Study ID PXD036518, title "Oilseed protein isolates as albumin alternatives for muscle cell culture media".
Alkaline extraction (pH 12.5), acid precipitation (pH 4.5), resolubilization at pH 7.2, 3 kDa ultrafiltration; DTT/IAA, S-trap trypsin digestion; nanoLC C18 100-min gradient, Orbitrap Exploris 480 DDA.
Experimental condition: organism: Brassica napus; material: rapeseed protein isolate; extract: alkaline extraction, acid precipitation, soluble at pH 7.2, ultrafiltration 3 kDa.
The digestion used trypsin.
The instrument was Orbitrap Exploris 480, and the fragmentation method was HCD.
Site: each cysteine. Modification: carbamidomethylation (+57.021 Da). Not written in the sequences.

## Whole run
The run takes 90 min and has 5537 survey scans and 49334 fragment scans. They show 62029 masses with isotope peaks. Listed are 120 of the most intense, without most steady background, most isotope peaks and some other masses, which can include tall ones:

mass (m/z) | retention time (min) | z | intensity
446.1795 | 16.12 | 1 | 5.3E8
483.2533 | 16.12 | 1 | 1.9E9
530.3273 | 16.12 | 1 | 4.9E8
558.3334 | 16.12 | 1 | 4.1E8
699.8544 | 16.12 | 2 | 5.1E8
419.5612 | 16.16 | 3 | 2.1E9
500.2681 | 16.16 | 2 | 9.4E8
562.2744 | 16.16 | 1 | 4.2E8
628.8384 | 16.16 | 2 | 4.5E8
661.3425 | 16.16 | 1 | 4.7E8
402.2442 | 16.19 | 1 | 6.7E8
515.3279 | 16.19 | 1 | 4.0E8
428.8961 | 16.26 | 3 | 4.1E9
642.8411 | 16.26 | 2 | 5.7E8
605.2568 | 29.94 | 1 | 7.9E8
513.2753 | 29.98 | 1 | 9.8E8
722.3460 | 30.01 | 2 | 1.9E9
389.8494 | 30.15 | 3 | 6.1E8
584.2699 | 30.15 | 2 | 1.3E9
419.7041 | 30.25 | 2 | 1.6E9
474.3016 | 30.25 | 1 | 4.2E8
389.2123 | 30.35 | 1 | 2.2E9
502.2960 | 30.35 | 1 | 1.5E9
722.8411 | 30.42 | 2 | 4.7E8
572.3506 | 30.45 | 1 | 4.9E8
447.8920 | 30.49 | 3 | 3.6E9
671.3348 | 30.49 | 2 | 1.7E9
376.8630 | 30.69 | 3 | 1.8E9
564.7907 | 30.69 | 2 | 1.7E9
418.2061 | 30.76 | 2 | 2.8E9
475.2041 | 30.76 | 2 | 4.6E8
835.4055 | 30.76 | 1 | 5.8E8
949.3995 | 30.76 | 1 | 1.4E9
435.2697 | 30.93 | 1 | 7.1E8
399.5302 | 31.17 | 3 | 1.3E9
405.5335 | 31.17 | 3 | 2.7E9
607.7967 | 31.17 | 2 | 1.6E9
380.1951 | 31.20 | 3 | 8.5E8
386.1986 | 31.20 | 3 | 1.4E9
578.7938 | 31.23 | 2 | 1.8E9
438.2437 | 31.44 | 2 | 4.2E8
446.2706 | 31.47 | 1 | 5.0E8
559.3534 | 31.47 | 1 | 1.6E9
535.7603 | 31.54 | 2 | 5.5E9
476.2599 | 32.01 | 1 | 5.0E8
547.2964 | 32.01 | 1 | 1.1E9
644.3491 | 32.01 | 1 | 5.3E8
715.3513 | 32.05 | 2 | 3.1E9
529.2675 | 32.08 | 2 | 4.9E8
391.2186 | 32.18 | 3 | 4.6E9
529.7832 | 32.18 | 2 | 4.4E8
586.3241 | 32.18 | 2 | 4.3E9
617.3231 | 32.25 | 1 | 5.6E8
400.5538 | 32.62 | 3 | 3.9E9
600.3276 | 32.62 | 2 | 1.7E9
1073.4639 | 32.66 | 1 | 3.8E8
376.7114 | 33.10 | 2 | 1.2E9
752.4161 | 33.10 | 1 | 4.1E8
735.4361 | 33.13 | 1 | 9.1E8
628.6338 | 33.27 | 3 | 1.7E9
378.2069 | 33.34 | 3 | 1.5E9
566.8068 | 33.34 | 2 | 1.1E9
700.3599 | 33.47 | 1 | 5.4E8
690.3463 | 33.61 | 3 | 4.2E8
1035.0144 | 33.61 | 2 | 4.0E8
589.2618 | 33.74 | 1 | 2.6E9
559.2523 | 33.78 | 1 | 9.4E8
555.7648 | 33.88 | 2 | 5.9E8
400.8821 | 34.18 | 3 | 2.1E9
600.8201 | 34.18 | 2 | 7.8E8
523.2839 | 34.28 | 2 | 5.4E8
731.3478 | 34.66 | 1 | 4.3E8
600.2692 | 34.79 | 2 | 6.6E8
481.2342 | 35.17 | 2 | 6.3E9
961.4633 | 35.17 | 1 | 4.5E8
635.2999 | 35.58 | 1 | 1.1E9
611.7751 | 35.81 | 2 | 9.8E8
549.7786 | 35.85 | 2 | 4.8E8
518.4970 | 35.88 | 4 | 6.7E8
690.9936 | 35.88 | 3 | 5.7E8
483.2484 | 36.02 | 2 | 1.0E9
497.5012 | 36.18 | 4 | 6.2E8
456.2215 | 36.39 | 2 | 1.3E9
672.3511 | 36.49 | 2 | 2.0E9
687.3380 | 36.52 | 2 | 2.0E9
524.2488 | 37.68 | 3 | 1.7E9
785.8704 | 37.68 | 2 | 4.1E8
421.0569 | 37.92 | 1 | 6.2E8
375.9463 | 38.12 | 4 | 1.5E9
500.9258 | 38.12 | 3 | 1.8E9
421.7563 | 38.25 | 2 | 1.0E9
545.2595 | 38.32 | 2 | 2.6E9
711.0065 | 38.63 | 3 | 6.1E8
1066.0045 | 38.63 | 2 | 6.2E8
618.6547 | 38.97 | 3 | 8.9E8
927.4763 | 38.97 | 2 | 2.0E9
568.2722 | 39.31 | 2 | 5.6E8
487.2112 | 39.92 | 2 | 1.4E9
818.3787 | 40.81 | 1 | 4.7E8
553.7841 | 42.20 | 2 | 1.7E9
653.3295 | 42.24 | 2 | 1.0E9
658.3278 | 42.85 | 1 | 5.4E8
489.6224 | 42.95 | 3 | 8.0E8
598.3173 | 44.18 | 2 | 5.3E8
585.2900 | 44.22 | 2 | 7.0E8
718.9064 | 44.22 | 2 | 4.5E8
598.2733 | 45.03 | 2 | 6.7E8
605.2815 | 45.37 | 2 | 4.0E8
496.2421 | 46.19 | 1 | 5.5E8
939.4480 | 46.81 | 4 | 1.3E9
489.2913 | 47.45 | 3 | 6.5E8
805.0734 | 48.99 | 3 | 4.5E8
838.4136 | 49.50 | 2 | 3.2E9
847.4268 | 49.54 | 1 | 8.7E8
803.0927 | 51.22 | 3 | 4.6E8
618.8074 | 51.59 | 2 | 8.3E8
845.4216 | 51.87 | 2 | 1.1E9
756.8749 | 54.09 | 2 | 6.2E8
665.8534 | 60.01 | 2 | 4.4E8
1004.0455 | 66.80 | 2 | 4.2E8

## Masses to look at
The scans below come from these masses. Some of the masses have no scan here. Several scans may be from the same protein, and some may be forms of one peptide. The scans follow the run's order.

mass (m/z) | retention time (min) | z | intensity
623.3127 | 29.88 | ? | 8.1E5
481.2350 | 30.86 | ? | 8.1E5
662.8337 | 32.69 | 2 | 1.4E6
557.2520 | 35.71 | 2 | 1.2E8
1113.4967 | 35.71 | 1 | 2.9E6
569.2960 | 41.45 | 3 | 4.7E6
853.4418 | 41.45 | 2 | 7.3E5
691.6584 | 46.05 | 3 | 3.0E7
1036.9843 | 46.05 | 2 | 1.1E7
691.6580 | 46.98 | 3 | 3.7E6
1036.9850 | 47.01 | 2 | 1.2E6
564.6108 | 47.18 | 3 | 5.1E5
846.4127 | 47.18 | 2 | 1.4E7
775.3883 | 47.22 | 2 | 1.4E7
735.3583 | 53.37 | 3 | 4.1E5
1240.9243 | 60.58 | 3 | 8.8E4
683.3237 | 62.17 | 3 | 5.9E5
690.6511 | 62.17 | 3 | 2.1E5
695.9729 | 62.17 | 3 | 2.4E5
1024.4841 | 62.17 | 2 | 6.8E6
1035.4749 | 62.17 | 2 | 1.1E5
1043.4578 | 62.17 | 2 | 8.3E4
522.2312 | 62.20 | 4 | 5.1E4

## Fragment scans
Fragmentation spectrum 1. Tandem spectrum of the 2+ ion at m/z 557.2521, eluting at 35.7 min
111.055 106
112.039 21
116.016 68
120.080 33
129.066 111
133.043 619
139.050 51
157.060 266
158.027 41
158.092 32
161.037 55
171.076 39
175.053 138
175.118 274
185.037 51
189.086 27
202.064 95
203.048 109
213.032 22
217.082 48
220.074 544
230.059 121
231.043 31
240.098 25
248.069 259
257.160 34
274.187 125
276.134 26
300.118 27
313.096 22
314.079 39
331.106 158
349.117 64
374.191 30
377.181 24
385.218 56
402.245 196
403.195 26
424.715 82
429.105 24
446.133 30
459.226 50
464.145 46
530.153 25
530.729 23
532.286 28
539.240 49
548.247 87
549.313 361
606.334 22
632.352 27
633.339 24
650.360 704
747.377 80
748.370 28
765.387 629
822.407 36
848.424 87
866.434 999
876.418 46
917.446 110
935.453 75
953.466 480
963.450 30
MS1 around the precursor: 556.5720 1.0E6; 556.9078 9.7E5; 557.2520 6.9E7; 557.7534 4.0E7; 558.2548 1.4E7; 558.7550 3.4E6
Fragment ions:
imm(F)	120.080
a1	133.043
y1-NH3	158.092
int. ST-H2O	171.076
y1	175.118
int. ST	189.086
int. TD	217.082
a2	220.074
b2-H2O	230.059
b2	248.069
y2-NH3	257.160
y2	274.187
int. FQ	276.134
b3-H2O	331.106
b3	349.117
y6-H2O^2+	374.191
int. TFQ	377.181
y3-NH3	385.218
y3	402.245
y7-H2O^2+	424.715
b4-H2O	446.133
b4	464.145
y4-NH3	532.286
parent-H2O^2+	548.247
y4	549.313
y5-H2O	632.352
y5-NH3	633.339
y5	650.360
y6-H2O	747.377
y6	765.387
y7-H2O	848.424
y7	866.434
y8-H2O	935.453
y8	953.466
Likeliest peptide: CSTDTFQVR
Match probability: 99%

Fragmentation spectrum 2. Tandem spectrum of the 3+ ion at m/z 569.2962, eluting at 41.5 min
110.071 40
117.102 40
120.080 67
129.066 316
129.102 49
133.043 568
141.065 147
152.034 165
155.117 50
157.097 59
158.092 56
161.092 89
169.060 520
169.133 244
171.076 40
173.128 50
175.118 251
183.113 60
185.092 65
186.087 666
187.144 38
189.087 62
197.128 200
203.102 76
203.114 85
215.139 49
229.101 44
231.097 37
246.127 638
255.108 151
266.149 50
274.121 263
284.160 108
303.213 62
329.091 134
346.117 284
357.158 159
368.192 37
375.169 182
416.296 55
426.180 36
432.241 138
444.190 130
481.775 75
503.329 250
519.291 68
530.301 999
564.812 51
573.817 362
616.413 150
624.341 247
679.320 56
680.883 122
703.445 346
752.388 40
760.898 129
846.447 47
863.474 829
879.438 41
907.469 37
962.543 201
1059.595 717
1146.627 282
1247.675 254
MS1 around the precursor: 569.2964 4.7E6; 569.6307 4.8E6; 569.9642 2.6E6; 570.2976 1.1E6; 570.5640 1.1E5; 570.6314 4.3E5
Fragment ions:
imm(C(cam))	133.043
int. SP-CO	157.097
a2	158.092
int. TS-CO	161.092
b2-NH3	169.060
int. PV-CO	169.133
int. TS-H2O	171.076
y1	175.118
int. SP	185.092
b2	186.087
int. LT-CO	187.144
int. TS	189.087
int. PV	197.128
int. LT	215.139
int. CL-CO	246.127
int. SPV-H2O	266.149
int. CL	274.121
int. SPV	284.160
y2	303.213
b3-NH3	329.091
b3	346.117
int. PVC	357.158
int. CLT	375.169
y3	416.296
y7^2+	432.241
int. SPVC	444.190
y8^2+	481.775
y4	503.329
y9^2+	530.301
y10-H2O^2+	564.812
y10^2+	573.817
y5	616.413
y11^2+	624.341
y12^2+	680.883
y6	703.445
y13-NH3^2+	752.388
y13^2+	760.898
y7-NH3	846.447
y7	863.474
y8	962.543
y9	1059.595
y10	1146.627
y11	1247.675
Likeliest peptide: GQCLTSPVCSLSIKR
Match probability: 99%

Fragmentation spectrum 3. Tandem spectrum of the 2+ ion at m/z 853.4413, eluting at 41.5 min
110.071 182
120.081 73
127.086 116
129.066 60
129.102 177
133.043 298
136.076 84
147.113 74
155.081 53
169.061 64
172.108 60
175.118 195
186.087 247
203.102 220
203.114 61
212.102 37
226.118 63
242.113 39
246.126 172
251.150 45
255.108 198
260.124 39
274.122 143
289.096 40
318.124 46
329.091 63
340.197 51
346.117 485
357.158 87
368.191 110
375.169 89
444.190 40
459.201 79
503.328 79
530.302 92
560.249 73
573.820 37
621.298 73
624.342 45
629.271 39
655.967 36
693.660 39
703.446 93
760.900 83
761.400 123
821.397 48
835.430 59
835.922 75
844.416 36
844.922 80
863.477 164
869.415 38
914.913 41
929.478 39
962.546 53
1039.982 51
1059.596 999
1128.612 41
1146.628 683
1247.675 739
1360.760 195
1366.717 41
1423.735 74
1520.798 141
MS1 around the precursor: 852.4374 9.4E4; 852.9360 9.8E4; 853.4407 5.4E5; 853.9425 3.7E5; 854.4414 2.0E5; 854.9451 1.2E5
Same neutral mass as scan 2, in a different charge state and at about the same time. Recurring here: scan 2's y8, y9, y9^2+, y10, y10^2+, y11, y11^2+ and y13^2+.
Fragment ions:
imm(C(cam))	133.043
b2-NH3	169.061
y1	175.118
b2	186.087
int. CL-CO	246.126
int. CL	274.122
int. QC	289.096
a3	318.124
b3-NH3	329.091
b3	346.117
int. PVC	357.158
int. CLT	375.169
int. SPVC	444.190
b4	459.201
y4	503.328
y9^2+	530.302
b5	560.249
y10^2+	573.820
y11^2+	624.342
b6-H2O	629.271
y6	703.446
y13^2+	760.900
y13^2+ M+1	761.400
parent-NH3^2+	844.922
y7	863.477
y8	962.546
y9	1059.596
y10-H2O	1128.612
y10	1146.628
y11	1247.675
y12	1360.760
y13	1520.798
Likeliest peptide: GQCLTSPVCSLSIKR
Match probability: 99%

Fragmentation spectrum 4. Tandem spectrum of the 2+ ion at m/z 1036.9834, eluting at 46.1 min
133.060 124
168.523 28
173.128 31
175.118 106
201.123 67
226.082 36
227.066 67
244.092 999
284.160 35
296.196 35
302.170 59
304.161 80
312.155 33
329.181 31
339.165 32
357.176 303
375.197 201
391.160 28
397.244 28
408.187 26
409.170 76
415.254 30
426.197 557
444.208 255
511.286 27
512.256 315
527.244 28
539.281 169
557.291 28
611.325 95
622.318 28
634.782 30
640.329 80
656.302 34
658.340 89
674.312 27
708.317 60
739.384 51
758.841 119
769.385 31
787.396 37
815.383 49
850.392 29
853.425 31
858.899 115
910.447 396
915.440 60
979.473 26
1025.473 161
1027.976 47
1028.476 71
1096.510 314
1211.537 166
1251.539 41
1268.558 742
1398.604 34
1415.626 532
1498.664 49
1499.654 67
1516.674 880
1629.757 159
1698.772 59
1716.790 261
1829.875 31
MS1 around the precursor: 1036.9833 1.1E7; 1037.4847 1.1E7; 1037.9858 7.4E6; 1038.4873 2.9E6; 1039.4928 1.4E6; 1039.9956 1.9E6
Fragment ions:
int. IS-CO	173.128
y1	175.118
int. IS	201.123
b2-H2O	226.082
b2-NH3	227.066
b2	244.092
int. SIT-H2O	284.160
int. SIT	302.170
y2	304.161
a3	329.181
b3-H2O	339.165
b3	357.176
y3	375.197
int. FGDA	391.160
int. ISIT	415.254
b4-H2O	426.197
b4	444.208
y4	512.256
b5-H2O	539.281
b5	557.291
y5	611.325
y12^2+	634.782
b6-H2O	640.329
b6	658.340
y13^2+	708.317
y6	739.384
y14^2+	758.841
b7-H2O	787.396
y15^2+	815.383
y16-NH3^2+	850.392
y7	853.425
y16^2+	858.899
y8	910.447
y17^2+	915.440
y18^2+	979.473
y9	1025.473
parent-H2O^2+	1027.976
parent-NH3^2+	1028.476
y10	1096.510
y11	1211.537
y12-NH3	1251.539
y12	1268.558
y13-NH3	1398.604
y13	1415.626
y14-H2O	1498.664
y14-NH3	1499.654
y14	1516.674
y15	1629.757
b16	1698.772
y16	1716.790
y17	1829.875
Likeliest peptide: DQISITFGDADGNQVHAER
Match probability: 99%

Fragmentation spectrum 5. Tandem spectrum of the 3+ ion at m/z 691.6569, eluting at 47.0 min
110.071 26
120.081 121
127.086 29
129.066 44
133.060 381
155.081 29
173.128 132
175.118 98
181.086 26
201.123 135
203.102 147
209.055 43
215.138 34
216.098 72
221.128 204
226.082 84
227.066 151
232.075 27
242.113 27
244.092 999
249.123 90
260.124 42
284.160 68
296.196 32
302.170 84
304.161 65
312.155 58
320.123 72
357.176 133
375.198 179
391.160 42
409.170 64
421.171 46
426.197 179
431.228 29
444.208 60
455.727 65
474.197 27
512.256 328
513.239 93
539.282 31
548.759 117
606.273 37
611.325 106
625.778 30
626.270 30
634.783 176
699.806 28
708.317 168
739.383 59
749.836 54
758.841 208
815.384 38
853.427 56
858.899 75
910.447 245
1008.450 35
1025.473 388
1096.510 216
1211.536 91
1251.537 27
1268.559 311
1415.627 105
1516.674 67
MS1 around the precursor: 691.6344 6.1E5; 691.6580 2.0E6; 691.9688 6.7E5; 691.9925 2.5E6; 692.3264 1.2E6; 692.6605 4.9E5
Same neutral mass as scan 4, in a different charge state. Shared peaks include that scan's y12, y12^2+, y13, y13^2+, y14, y14^2+, y15^2+ and y16^2+.
Fragment ions:
imm(H)	110.071
imm(F)	120.081
int. IS-CO	173.128
y1	175.118
int. IS	201.123
int. IT	215.138
a2	216.098
int. TF-CO	221.128
b2-H2O	226.082
b2-NH3	227.066
b2	244.092
int. TF	249.123
int. SIT-H2O	284.160
int. SIT	302.170
y2	304.161
int. FGD	320.123
b3	357.176
y3	375.198
int. FGDA	391.160
int. TFGD	421.171
b4-H2O	426.197
b4	444.208
y8^2+	455.727
y4	512.256
y9^2+	513.239
b5-H2O	539.282
y10^2+	548.759
y11^2+	606.273
y5	611.325
y12-H2O^2+	625.778
y12-NH3^2+	626.270
y12^2+	634.783
y13-NH3^2+	699.806
y13^2+	708.317
y6	739.383
y14-H2O^2+	749.836
y14^2+	758.841
y15^2+	815.384
y7	853.427
y16^2+	858.899
y8	910.447
y9-NH3	1008.450
y9	1025.473
y10	1096.510
y11	1211.536
y12-NH3	1251.537
y12	1268.559
y13	1415.627
y14	1516.674
Likeliest peptide: DQISITFGDADGNQVHAER
Match probability: 99%

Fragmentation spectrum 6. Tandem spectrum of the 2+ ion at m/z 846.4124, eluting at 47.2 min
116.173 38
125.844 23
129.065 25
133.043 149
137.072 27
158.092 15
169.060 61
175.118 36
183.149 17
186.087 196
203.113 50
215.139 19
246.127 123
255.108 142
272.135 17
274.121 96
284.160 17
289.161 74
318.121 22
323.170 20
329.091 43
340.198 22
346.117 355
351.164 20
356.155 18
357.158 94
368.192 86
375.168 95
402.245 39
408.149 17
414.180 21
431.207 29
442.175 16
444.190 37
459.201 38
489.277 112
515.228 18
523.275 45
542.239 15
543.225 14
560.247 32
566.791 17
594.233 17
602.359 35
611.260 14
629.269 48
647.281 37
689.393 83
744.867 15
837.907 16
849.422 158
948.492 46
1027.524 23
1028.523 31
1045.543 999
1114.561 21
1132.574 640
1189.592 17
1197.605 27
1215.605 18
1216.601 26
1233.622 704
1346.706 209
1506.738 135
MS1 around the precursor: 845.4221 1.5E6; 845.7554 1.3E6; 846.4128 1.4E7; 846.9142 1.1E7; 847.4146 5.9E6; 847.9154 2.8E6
Fragment ions:
imm(C(cam))	133.043
a2	158.092
b2-NH3	169.060
y1	175.118
b2	186.087
int. LT	215.139
int. CL-CO	246.127
y2-NH3	272.135
int. CL	274.121
int. SPV	284.160
y2	289.161
a3	318.121
b3-NH3	329.091
b3	346.117
int. PVC	357.158
int. CLT	375.168
y3	402.245
a4	431.207
b4-NH3	442.175
int. SPVC	444.190
b4	459.201
y4	489.277
y9^2+	523.275
b5-H2O	542.239
b5-NH3	543.225
b5	560.247
y10^2+	566.791
y5	602.359
b6-H2O	629.269
b6	647.281
y6	689.393
y13-H2O^2+	744.867
y7	849.422
y8	948.492
y9-H2O	1027.524
y9-NH3	1028.523
y9	1045.543
y10-H2O	1114.561
y10	1132.574
y11-H2O	1215.605
y11-NH3	1216.601
y11	1233.622
y12	1346.706
y13	1506.738
Likeliest peptide: GQCLTSPVCSLSINR
Match probability: 99%

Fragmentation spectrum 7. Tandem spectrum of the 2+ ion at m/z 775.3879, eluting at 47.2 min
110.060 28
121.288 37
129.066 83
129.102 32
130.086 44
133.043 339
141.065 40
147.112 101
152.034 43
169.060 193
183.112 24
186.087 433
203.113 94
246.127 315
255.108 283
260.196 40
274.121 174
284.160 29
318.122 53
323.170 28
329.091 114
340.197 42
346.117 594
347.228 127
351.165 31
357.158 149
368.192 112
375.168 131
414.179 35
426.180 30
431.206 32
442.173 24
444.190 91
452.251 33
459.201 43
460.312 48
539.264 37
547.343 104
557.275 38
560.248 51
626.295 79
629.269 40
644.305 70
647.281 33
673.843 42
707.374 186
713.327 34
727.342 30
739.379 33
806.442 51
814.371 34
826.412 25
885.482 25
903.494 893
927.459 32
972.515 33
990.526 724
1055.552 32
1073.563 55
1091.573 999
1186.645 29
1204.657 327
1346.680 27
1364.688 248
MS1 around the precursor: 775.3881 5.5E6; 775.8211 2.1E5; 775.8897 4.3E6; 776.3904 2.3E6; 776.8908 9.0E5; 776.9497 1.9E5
Compared with scan 2, this peptide measures about 156.11 Da lighter. The peaks in common include that scan's b2 and b3. Shifted by that mass: scan 2's y2 to 147.112 (y1 here), y3 to 260.196 (y2 here), y4 to 347.228 (y3 here), y5 to 460.312 (y4 here), y6 to 547.343 (y5 here).
Fragment ions:
y1-H2O	129.102
y1-NH3	130.086
imm(C(cam))	133.043
y1	147.112
b2-NH3	169.060
b2	186.087
int. CL-CO	246.127
y2	260.196
int. CL	274.121
int. SPV	284.160
a3	318.122
b3-NH3	329.091
b3	346.117
y3	347.228
int. PVC	357.158
int. CLT	375.168
a4	431.206
b4-NH3	442.173
int. SPVC	444.190
y8^2+	452.251
b4	459.201
y4	460.312
y5	547.343
int. PVCSL	557.275
b5	560.248
b6-H2O	629.269
int. PVCSLS	644.305
b6	647.281
y12-H2O^2+	673.843
y6	707.374
y7	806.442
y8-H2O	885.482
y8	903.494
y9-H2O	972.515
y9	990.526
y10-H2O	1073.563
y10	1091.573
y11-H2O	1186.645
y11	1204.657
y12-H2O	1346.680
y12	1364.688
Likeliest peptide: GQCLTSPVCSLSIK
Match probability: 99%

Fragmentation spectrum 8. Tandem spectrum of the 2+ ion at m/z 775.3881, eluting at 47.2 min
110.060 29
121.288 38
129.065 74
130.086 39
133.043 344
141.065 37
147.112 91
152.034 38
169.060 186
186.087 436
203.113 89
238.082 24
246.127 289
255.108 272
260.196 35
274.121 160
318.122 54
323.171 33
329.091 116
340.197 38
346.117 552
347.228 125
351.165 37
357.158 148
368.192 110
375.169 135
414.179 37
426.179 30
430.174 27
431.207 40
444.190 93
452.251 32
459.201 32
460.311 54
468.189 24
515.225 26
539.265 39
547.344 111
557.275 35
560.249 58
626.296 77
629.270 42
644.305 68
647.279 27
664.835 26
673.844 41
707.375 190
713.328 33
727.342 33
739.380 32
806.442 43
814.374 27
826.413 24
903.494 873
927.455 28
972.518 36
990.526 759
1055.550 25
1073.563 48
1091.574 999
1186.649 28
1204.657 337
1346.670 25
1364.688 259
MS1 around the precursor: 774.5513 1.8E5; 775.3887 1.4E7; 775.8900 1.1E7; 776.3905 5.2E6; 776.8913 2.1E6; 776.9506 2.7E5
Same precursor as scan 7 and at about the same time. Shared peaks include scan 7's y6, y7, y8, y8^2+, y9, y10, y11 and y12.
Fragment ions:
y1-NH3	130.086
imm(C(cam))	133.043
y1	147.112
b2-NH3	169.060
b2	186.087
int. CL-CO	246.127
y2	260.196
int. CL	274.121
a3	318.122
b3-NH3	329.091
b3	346.117
y3	347.228
int. PVC	357.158
int. CLT	375.169
a4	431.207
int. SPVC	444.190
y8^2+	452.251
b4	459.201
y4	460.311
y5	547.344
int. PVCSL	557.275
b5	560.249
b6-H2O	629.270
int. PVCSLS	644.305
b6	647.279
y12-H2O^2+	673.844
y6	707.375
y7	806.442
y8	903.494
y9-H2O	972.518
y9	990.526
y10-H2O	1073.563
y10	1091.574
y11-H2O	1186.649
y11	1204.657
y12-H2O	1346.670
y12	1364.688
Likeliest peptide: GQCLTSPVCSLSIK
Match probability: 99%

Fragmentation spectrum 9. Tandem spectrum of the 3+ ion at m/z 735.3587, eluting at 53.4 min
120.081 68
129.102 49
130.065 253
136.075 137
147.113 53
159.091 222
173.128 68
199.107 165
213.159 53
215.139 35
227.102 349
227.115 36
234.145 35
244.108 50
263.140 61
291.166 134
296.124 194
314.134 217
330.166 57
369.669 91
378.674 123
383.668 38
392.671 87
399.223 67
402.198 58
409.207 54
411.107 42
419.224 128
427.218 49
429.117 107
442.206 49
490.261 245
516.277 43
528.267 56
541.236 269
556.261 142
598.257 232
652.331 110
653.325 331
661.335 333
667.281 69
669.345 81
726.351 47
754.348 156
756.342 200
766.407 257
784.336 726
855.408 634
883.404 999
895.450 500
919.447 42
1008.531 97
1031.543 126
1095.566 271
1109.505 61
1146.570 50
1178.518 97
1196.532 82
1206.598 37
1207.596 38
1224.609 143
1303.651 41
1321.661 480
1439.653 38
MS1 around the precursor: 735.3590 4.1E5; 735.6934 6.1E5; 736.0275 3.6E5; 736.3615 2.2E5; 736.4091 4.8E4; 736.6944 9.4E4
Fragment ions:
y1-H2O	129.102
imm(Y)	136.075
y1	147.113
imm(W)	159.091
int. PE-CO	199.107
int. PE	227.102
y2	234.145
int. GW	244.108
y3	291.166
int. PES-H2O	296.124
int. PES	314.134
int. ESI	330.166
b7-H2O^2+	383.668
b7^2+	392.671
y4-NH3	402.198
y4	419.224
int. PESI	427.218
b8^2+	442.206
y5	490.261
b5	541.236
int. PESIE	556.261
b6	598.257
y12-H2O^2+	652.331
y6	653.325
y12^2+	661.335
int. PESIEI	669.345
a7	756.342
y7	766.407
b7	784.336
a8	855.408
b8	883.404
y8	895.450
y9	1008.531
y10	1095.566
b10	1109.505
b11-H2O	1178.518
b11	1196.532
y11-H2O	1206.598
y11-H2O M+1	1207.596
y11	1224.609
y12-H2O	1303.651
y12	1321.661
Likeliest peptide: RDGPDGWVPESIEIYAQGSK
Match probability: 99%

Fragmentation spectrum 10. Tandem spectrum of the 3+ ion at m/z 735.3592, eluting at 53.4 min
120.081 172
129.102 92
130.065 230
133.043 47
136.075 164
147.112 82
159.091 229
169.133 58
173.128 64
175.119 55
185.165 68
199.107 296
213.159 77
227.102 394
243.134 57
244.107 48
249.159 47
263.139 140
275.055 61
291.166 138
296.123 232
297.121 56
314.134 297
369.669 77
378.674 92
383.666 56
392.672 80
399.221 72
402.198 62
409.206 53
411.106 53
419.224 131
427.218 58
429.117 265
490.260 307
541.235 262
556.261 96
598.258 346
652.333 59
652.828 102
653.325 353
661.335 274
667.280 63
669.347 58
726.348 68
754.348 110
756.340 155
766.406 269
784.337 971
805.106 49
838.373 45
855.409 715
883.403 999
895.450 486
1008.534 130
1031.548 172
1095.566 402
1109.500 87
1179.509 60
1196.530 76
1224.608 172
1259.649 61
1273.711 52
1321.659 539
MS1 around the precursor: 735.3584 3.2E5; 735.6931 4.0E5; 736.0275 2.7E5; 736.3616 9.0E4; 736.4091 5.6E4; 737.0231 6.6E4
The same precursor as scan 9 and at about the same time. Recurring here: that scan's y6, y7, y8, y9, y10, y11, y12 and y12^2+.
Fragment ions:
y1-H2O	129.102
imm(Y)	136.075
y1	147.112
imm(W)	159.091
int. PE-CO	199.107
int. PE	227.102
int. IE	243.134
int. GW	244.107
y3	291.166
int. PES-H2O	296.123
int. PES	314.134
b7-H2O^2+	383.666
b7^2+	392.672
y4-NH3	402.198
y4	419.224
int. PESI	427.218
y5	490.260
b5	541.235
int. PESIE	556.261
b6	598.258
y12-H2O^2+	652.333
y6	653.325
y12^2+	661.335
int. PESIEI	669.347
a7	756.340
y7	766.406
b7	784.337
a8	855.409
b8	883.403
y8	895.450
y9	1008.534
y10	1095.566
b10	1109.500
b11-NH3	1179.509
b11	1196.530
y11	1224.608
y12	1321.659
Likeliest peptide: RDGPDGWVPESIEIYAQGSK
Match probability: 99%

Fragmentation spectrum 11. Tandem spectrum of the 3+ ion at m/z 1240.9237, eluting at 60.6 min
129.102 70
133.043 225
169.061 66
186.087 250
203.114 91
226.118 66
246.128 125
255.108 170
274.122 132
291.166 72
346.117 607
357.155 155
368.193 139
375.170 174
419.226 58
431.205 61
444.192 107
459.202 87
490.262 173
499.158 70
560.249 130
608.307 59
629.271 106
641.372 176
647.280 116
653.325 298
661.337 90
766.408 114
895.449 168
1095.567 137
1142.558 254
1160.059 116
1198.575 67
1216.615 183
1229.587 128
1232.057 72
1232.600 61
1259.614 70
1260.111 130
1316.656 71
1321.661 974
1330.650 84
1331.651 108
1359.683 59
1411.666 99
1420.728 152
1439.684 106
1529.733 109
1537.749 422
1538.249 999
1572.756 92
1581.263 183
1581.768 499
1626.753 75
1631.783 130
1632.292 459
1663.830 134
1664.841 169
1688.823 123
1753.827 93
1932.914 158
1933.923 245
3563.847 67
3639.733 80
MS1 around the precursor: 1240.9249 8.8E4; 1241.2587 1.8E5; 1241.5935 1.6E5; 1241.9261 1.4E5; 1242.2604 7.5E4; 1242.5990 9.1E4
Against scan 10, the neutral mass is about 1516.69 Da heavier. The peaks in common include scan 10's y4, y5, y6, y7, y8, y10, y12 and y12^2+. Moved by the same mass: that scan's y1 to 1663.830 (y15 here).
Fragment ions:
y1-H2O	129.102
imm(C(cam))	133.043
b2-NH3	169.061
b2	186.087
int. CL-CO	246.128
int. CL	274.122
y3	291.166
b3	346.117
int. CLT	375.170
y4	419.226
a4	431.205
int. SPVC	444.192
b4	459.202
y5	490.262
b5	560.249
b6-H2O	629.271
b6	647.280
y6	653.325
y12^2+	661.337
y7	766.408
y8	895.449
y10	1095.567
y23^2+	1259.614
y23^2+ M+1	1260.111
y12	1321.661
y13	1420.728
y26^2+	1439.684
y28^2+	1537.749
y28^2+ M+1	1538.249
y29-NH3^2+	1572.756
y29^2+	1581.263
y29^2+ M+1	1581.768
y30^2+	1631.783
y30^2+ M+1	1632.292
y15	1663.830
y15 M+1	1664.841
Likeliest peptide: GQCLTSPVCSLSINRDGPDGWVPESIEIYAQGSK
Match probability: 99%

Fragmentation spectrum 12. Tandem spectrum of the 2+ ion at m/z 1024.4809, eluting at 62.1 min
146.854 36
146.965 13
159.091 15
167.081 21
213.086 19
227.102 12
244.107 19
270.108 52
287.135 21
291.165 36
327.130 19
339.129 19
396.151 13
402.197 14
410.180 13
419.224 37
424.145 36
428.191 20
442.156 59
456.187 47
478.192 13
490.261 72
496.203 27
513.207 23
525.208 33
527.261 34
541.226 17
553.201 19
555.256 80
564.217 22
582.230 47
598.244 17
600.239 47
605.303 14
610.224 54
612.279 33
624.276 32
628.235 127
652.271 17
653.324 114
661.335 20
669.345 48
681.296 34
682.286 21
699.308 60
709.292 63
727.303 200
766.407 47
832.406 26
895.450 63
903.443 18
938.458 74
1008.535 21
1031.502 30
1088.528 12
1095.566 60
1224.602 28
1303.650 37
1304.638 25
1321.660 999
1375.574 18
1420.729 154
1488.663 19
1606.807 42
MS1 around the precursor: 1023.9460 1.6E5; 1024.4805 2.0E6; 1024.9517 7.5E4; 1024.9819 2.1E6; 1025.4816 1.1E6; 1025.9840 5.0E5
Against scan 9, this peptide measures about 156.11 Da lighter. Shared peaks include scan 9's y6, y7, y8, y9, y10, y11, y12 and y12^2+. Shifted by that mass: that scan's b6 to 442.156 (b5 here), b7 to 628.235 (b6 here), b8 to 727.303 (b7 here).
Fragment ions:
imm(W)	159.091
int. PD	213.086
int. PE	227.102
int. GW	244.107
b3	270.108
y3	291.165
int. GPDG	327.130
y4-NH3	402.197
y4	419.224
b5-H2O	424.145
b5	442.156
int. PDGW	456.187
y5	490.261
int. PDGWV	555.256
a6	600.239
b6-H2O	610.224
b6	628.235
y6	653.324
y12^2+	661.335
int. PESIEI	669.345
a7	699.308
b7-H2O	709.292
b7	727.303
y7	766.407
y8	895.450
y17^2+	938.458
y9	1008.535
y10	1095.566
y11	1224.602
y12-H2O	1303.650
y12-NH3	1304.638
y12	1321.660
y13	1420.729
y14	1606.807
Likeliest peptide: DGPDGWVPESIEIYAQGSK
Match probability: 99%

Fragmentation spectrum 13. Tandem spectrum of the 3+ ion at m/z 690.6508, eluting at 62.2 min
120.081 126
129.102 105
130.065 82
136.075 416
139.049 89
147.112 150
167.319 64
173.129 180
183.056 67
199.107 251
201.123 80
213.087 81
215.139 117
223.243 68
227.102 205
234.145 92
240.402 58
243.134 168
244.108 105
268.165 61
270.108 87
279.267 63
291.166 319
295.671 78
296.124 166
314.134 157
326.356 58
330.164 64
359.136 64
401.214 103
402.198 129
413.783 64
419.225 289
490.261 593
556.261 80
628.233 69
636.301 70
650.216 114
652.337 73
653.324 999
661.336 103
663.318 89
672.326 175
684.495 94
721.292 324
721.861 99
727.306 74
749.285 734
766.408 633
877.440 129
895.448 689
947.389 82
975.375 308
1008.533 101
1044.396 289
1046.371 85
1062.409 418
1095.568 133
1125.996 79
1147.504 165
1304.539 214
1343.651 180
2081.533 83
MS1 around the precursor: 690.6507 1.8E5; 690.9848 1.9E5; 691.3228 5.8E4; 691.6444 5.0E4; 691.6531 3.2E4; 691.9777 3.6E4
Relative to scan 12, the neutral mass is about 21.98 Da heavier. Recurring here: that scan's y3, y4, y5, y6, y7, y8, y9 and y10. Shifted by that mass, divided by the ion's charge: scan 12's y12 to 1343.651, y12^2+ to 672.326.
Fragment ions:
y1-H2O	129.102
imm(Y)	136.075
y1	147.112
int. SI-CO	173.129
int. SI	201.123
int. PD	213.087
int. IE-CO	215.139
y2	234.145
int. IE	243.134
int. GW	244.108
b3	270.108
y3	291.166
int. SIE	330.164
int. DGW	359.136
y4-H2O	401.214
y4-NH3	402.198
y4	419.225
y5	490.261
b6	628.233
y6-NH3	636.301
y6	653.324
y12-H2O^2+	663.318
y12^2+	672.326
y13^2+	721.861
b7	727.306
y7	766.408
y8-H2O	877.440
y8	895.448
a9	947.389
b9	975.375
y9	1008.533
b10-H2O	1044.396
b10	1062.409
y10	1095.568
b12	1304.539
y12	1343.651
Likeliest peptide: DGPDGWVPESIEIYAQGSK + a sodium ion in place of a proton (+21.982 Da) (site open)
Match probability: 90%

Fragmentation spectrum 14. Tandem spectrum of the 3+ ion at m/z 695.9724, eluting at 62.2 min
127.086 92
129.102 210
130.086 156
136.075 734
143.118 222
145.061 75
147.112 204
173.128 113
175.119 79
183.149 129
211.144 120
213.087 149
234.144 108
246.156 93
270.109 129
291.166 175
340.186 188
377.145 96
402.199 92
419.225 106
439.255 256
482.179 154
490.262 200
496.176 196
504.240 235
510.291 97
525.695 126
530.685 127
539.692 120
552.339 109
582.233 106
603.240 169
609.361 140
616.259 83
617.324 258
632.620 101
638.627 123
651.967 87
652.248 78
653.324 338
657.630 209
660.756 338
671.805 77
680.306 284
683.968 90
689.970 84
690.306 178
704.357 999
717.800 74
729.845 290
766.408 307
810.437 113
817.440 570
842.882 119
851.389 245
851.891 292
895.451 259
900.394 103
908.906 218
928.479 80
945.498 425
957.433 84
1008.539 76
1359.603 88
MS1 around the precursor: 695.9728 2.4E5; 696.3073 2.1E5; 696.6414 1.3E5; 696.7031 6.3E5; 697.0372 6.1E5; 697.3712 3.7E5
Relative to scan 12, this peptide measures about 37.95 Da heavier. Shared peaks include scan 12's b3, y3, y4, y5, y6, y7, y8 and y9. Shifted by that mass, divided by the ion's charge: that scan's y12 to 1359.603, y12^2+ to 680.306, y17^2+ to 957.433.
Fragment ions:
y1-H2O	129.102
y1-NH3	130.086
imm(Y)	136.075
a2	145.061
y1	147.112
y2	234.144
b3	270.109
y3	291.166
y4-NH3	402.199
y4	419.225
y5	490.262
y17^3+	638.627
y6	653.324
y18^3+	657.630
y12^2+	680.306
parent-H2O^3+	689.970
parent-H2O^3+ M+1	690.306
y13^2+	729.845
y7	766.408
y15-NH3^2+	842.882
y15^2+	851.389
y15^2+ M+1	851.891
y8	895.451
y16-NH3^2+	900.394
y16^2+	908.906
y17^2+	957.433
y9	1008.539
y12	1359.603
Likeliest peptide: DGPDGWVPESIEIYAQGSK, carrying a calcium ion in place of two protons (+37.947 Da) at an undetermined site
Match probability: 90%

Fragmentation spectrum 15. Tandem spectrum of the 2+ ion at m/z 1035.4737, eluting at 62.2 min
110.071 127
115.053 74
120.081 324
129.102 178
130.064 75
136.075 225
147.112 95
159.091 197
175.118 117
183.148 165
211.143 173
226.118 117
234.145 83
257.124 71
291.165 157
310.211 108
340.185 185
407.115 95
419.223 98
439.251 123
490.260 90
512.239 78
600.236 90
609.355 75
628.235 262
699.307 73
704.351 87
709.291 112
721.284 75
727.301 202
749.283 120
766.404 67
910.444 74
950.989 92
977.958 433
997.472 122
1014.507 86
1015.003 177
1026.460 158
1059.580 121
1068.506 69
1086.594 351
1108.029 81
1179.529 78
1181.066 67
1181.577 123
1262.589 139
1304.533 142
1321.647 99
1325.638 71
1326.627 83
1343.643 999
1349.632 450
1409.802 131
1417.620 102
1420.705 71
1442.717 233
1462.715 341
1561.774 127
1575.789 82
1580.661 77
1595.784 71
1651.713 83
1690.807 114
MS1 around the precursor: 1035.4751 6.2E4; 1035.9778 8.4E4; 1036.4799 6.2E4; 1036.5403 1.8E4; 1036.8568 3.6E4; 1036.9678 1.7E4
The same neutral mass as scan 13, at another charge and at about the same time. Recurring here: scan 13's b12, y1, y2, y3, y4, y5, y7 and y12.
Fragment ions:
y1-H2O	129.102
imm(Y)	136.075
y1	147.112
imm(W)	159.091
y2	234.145
int. AQG	257.124
y3	291.165
y4	419.223
y5	490.260
a6	600.236
b6	628.235
a7	699.307
b7-H2O	709.291
b7	727.301
y7	766.404
y18^2+	977.958
parent-H2O^2+	1026.460
b12	1304.533
y12-H2O	1325.638
y12-NH3	1326.627
y12	1343.643
b13	1417.620
y13	1442.717
b15	1651.713
Likeliest peptide: DGPDGWVPESIEIYAQGSK + a sodium ion in place of a proton (+21.982 Da) (site open)
Match probability: 90%

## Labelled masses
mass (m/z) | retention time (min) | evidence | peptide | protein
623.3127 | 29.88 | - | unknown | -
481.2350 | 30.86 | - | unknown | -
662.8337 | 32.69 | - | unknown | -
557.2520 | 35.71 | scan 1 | CSTDTFQVR | hypothetical protein (A0A817B8J5)
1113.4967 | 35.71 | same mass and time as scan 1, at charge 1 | CSTDTFQVR | hypothetical protein (A0A817B8J5)
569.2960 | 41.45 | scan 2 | GQCLTSPVCSLSIKR | hypothetical protein (A0A817B8J5)
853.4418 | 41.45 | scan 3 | GQCLTSPVCSLSIKR | hypothetical protein (A0A817B8J5)
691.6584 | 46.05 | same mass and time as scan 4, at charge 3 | DQISITFGDADGNQVHAER | hypothetical protein (A0A817B8J5)
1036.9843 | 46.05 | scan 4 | DQISITFGDADGNQVHAER | hypothetical protein (A0A817B8J5)
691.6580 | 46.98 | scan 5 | DQISITFGDADGNQVHAER | hypothetical protein (A0A817B8J5)
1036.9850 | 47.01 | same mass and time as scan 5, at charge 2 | DQISITFGDADGNQVHAER | hypothetical protein (A0A817B8J5)
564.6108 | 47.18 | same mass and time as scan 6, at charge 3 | GQCLTSPVCSLSINR | a variant or close relative of hypothetical protein (A0A817B8J5)
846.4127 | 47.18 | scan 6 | GQCLTSPVCSLSINR | a variant or close relative of hypothetical protein (A0A817B8J5)
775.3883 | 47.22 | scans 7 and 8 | GQCLTSPVCSLSIK | hypothetical protein (A0A817B8J5)
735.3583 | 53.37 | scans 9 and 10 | RDGPDGWVPESIEIYAQGSK | hypothetical protein (A0A817B8J5)
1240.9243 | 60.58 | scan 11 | GQCLTSPVCSLSINRDGPDGWVPESIEIYAQGSK | a variant or close relative of hypothetical protein (A0A817B8J5)
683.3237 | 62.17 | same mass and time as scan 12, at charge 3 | DGPDGWVPESIEIYAQGSK | hypothetical protein (A0A817B8J5)
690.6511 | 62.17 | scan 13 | DGPDGWVPESIEIYAQGSK plus a sodium ion in place of a proton (+21.982 Da), site not determined | hypothetical protein (A0A817B8J5)
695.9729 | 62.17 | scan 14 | DGPDGWVPESIEIYAQGSK with a calcium ion in place of two protons (+37.947 Da); the site is not settled | hypothetical protein (A0A817B8J5)
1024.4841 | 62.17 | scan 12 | DGPDGWVPESIEIYAQGSK | hypothetical protein (A0A817B8J5)
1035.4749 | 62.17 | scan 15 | DGPDGWVPESIEIYAQGSK, carrying a sodium ion in place of a proton (+21.982 Da) at an undetermined site | hypothetical protein (A0A817B8J5)
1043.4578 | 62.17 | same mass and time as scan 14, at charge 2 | DGPDGWVPESIEIYAQGSK plus a calcium ion in place of two protons (+37.947 Da), site not determined | hypothetical protein (A0A817B8J5)
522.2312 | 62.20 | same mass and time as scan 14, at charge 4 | DGPDGWVPESIEIYAQGSK plus a calcium ion in place of two protons (+37.947 Da), site not determined | hypothetical protein (A0A817B8J5)

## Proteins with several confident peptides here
- Scans 1, 2, 3, 4, 5, 6, 7, 8, 9, 10, 11, 12, 13, 14 and 15: 8 peptides of hypothetical protein (DARMORV10_A10P28950.1, A0A817B8J5) or of its close relatives.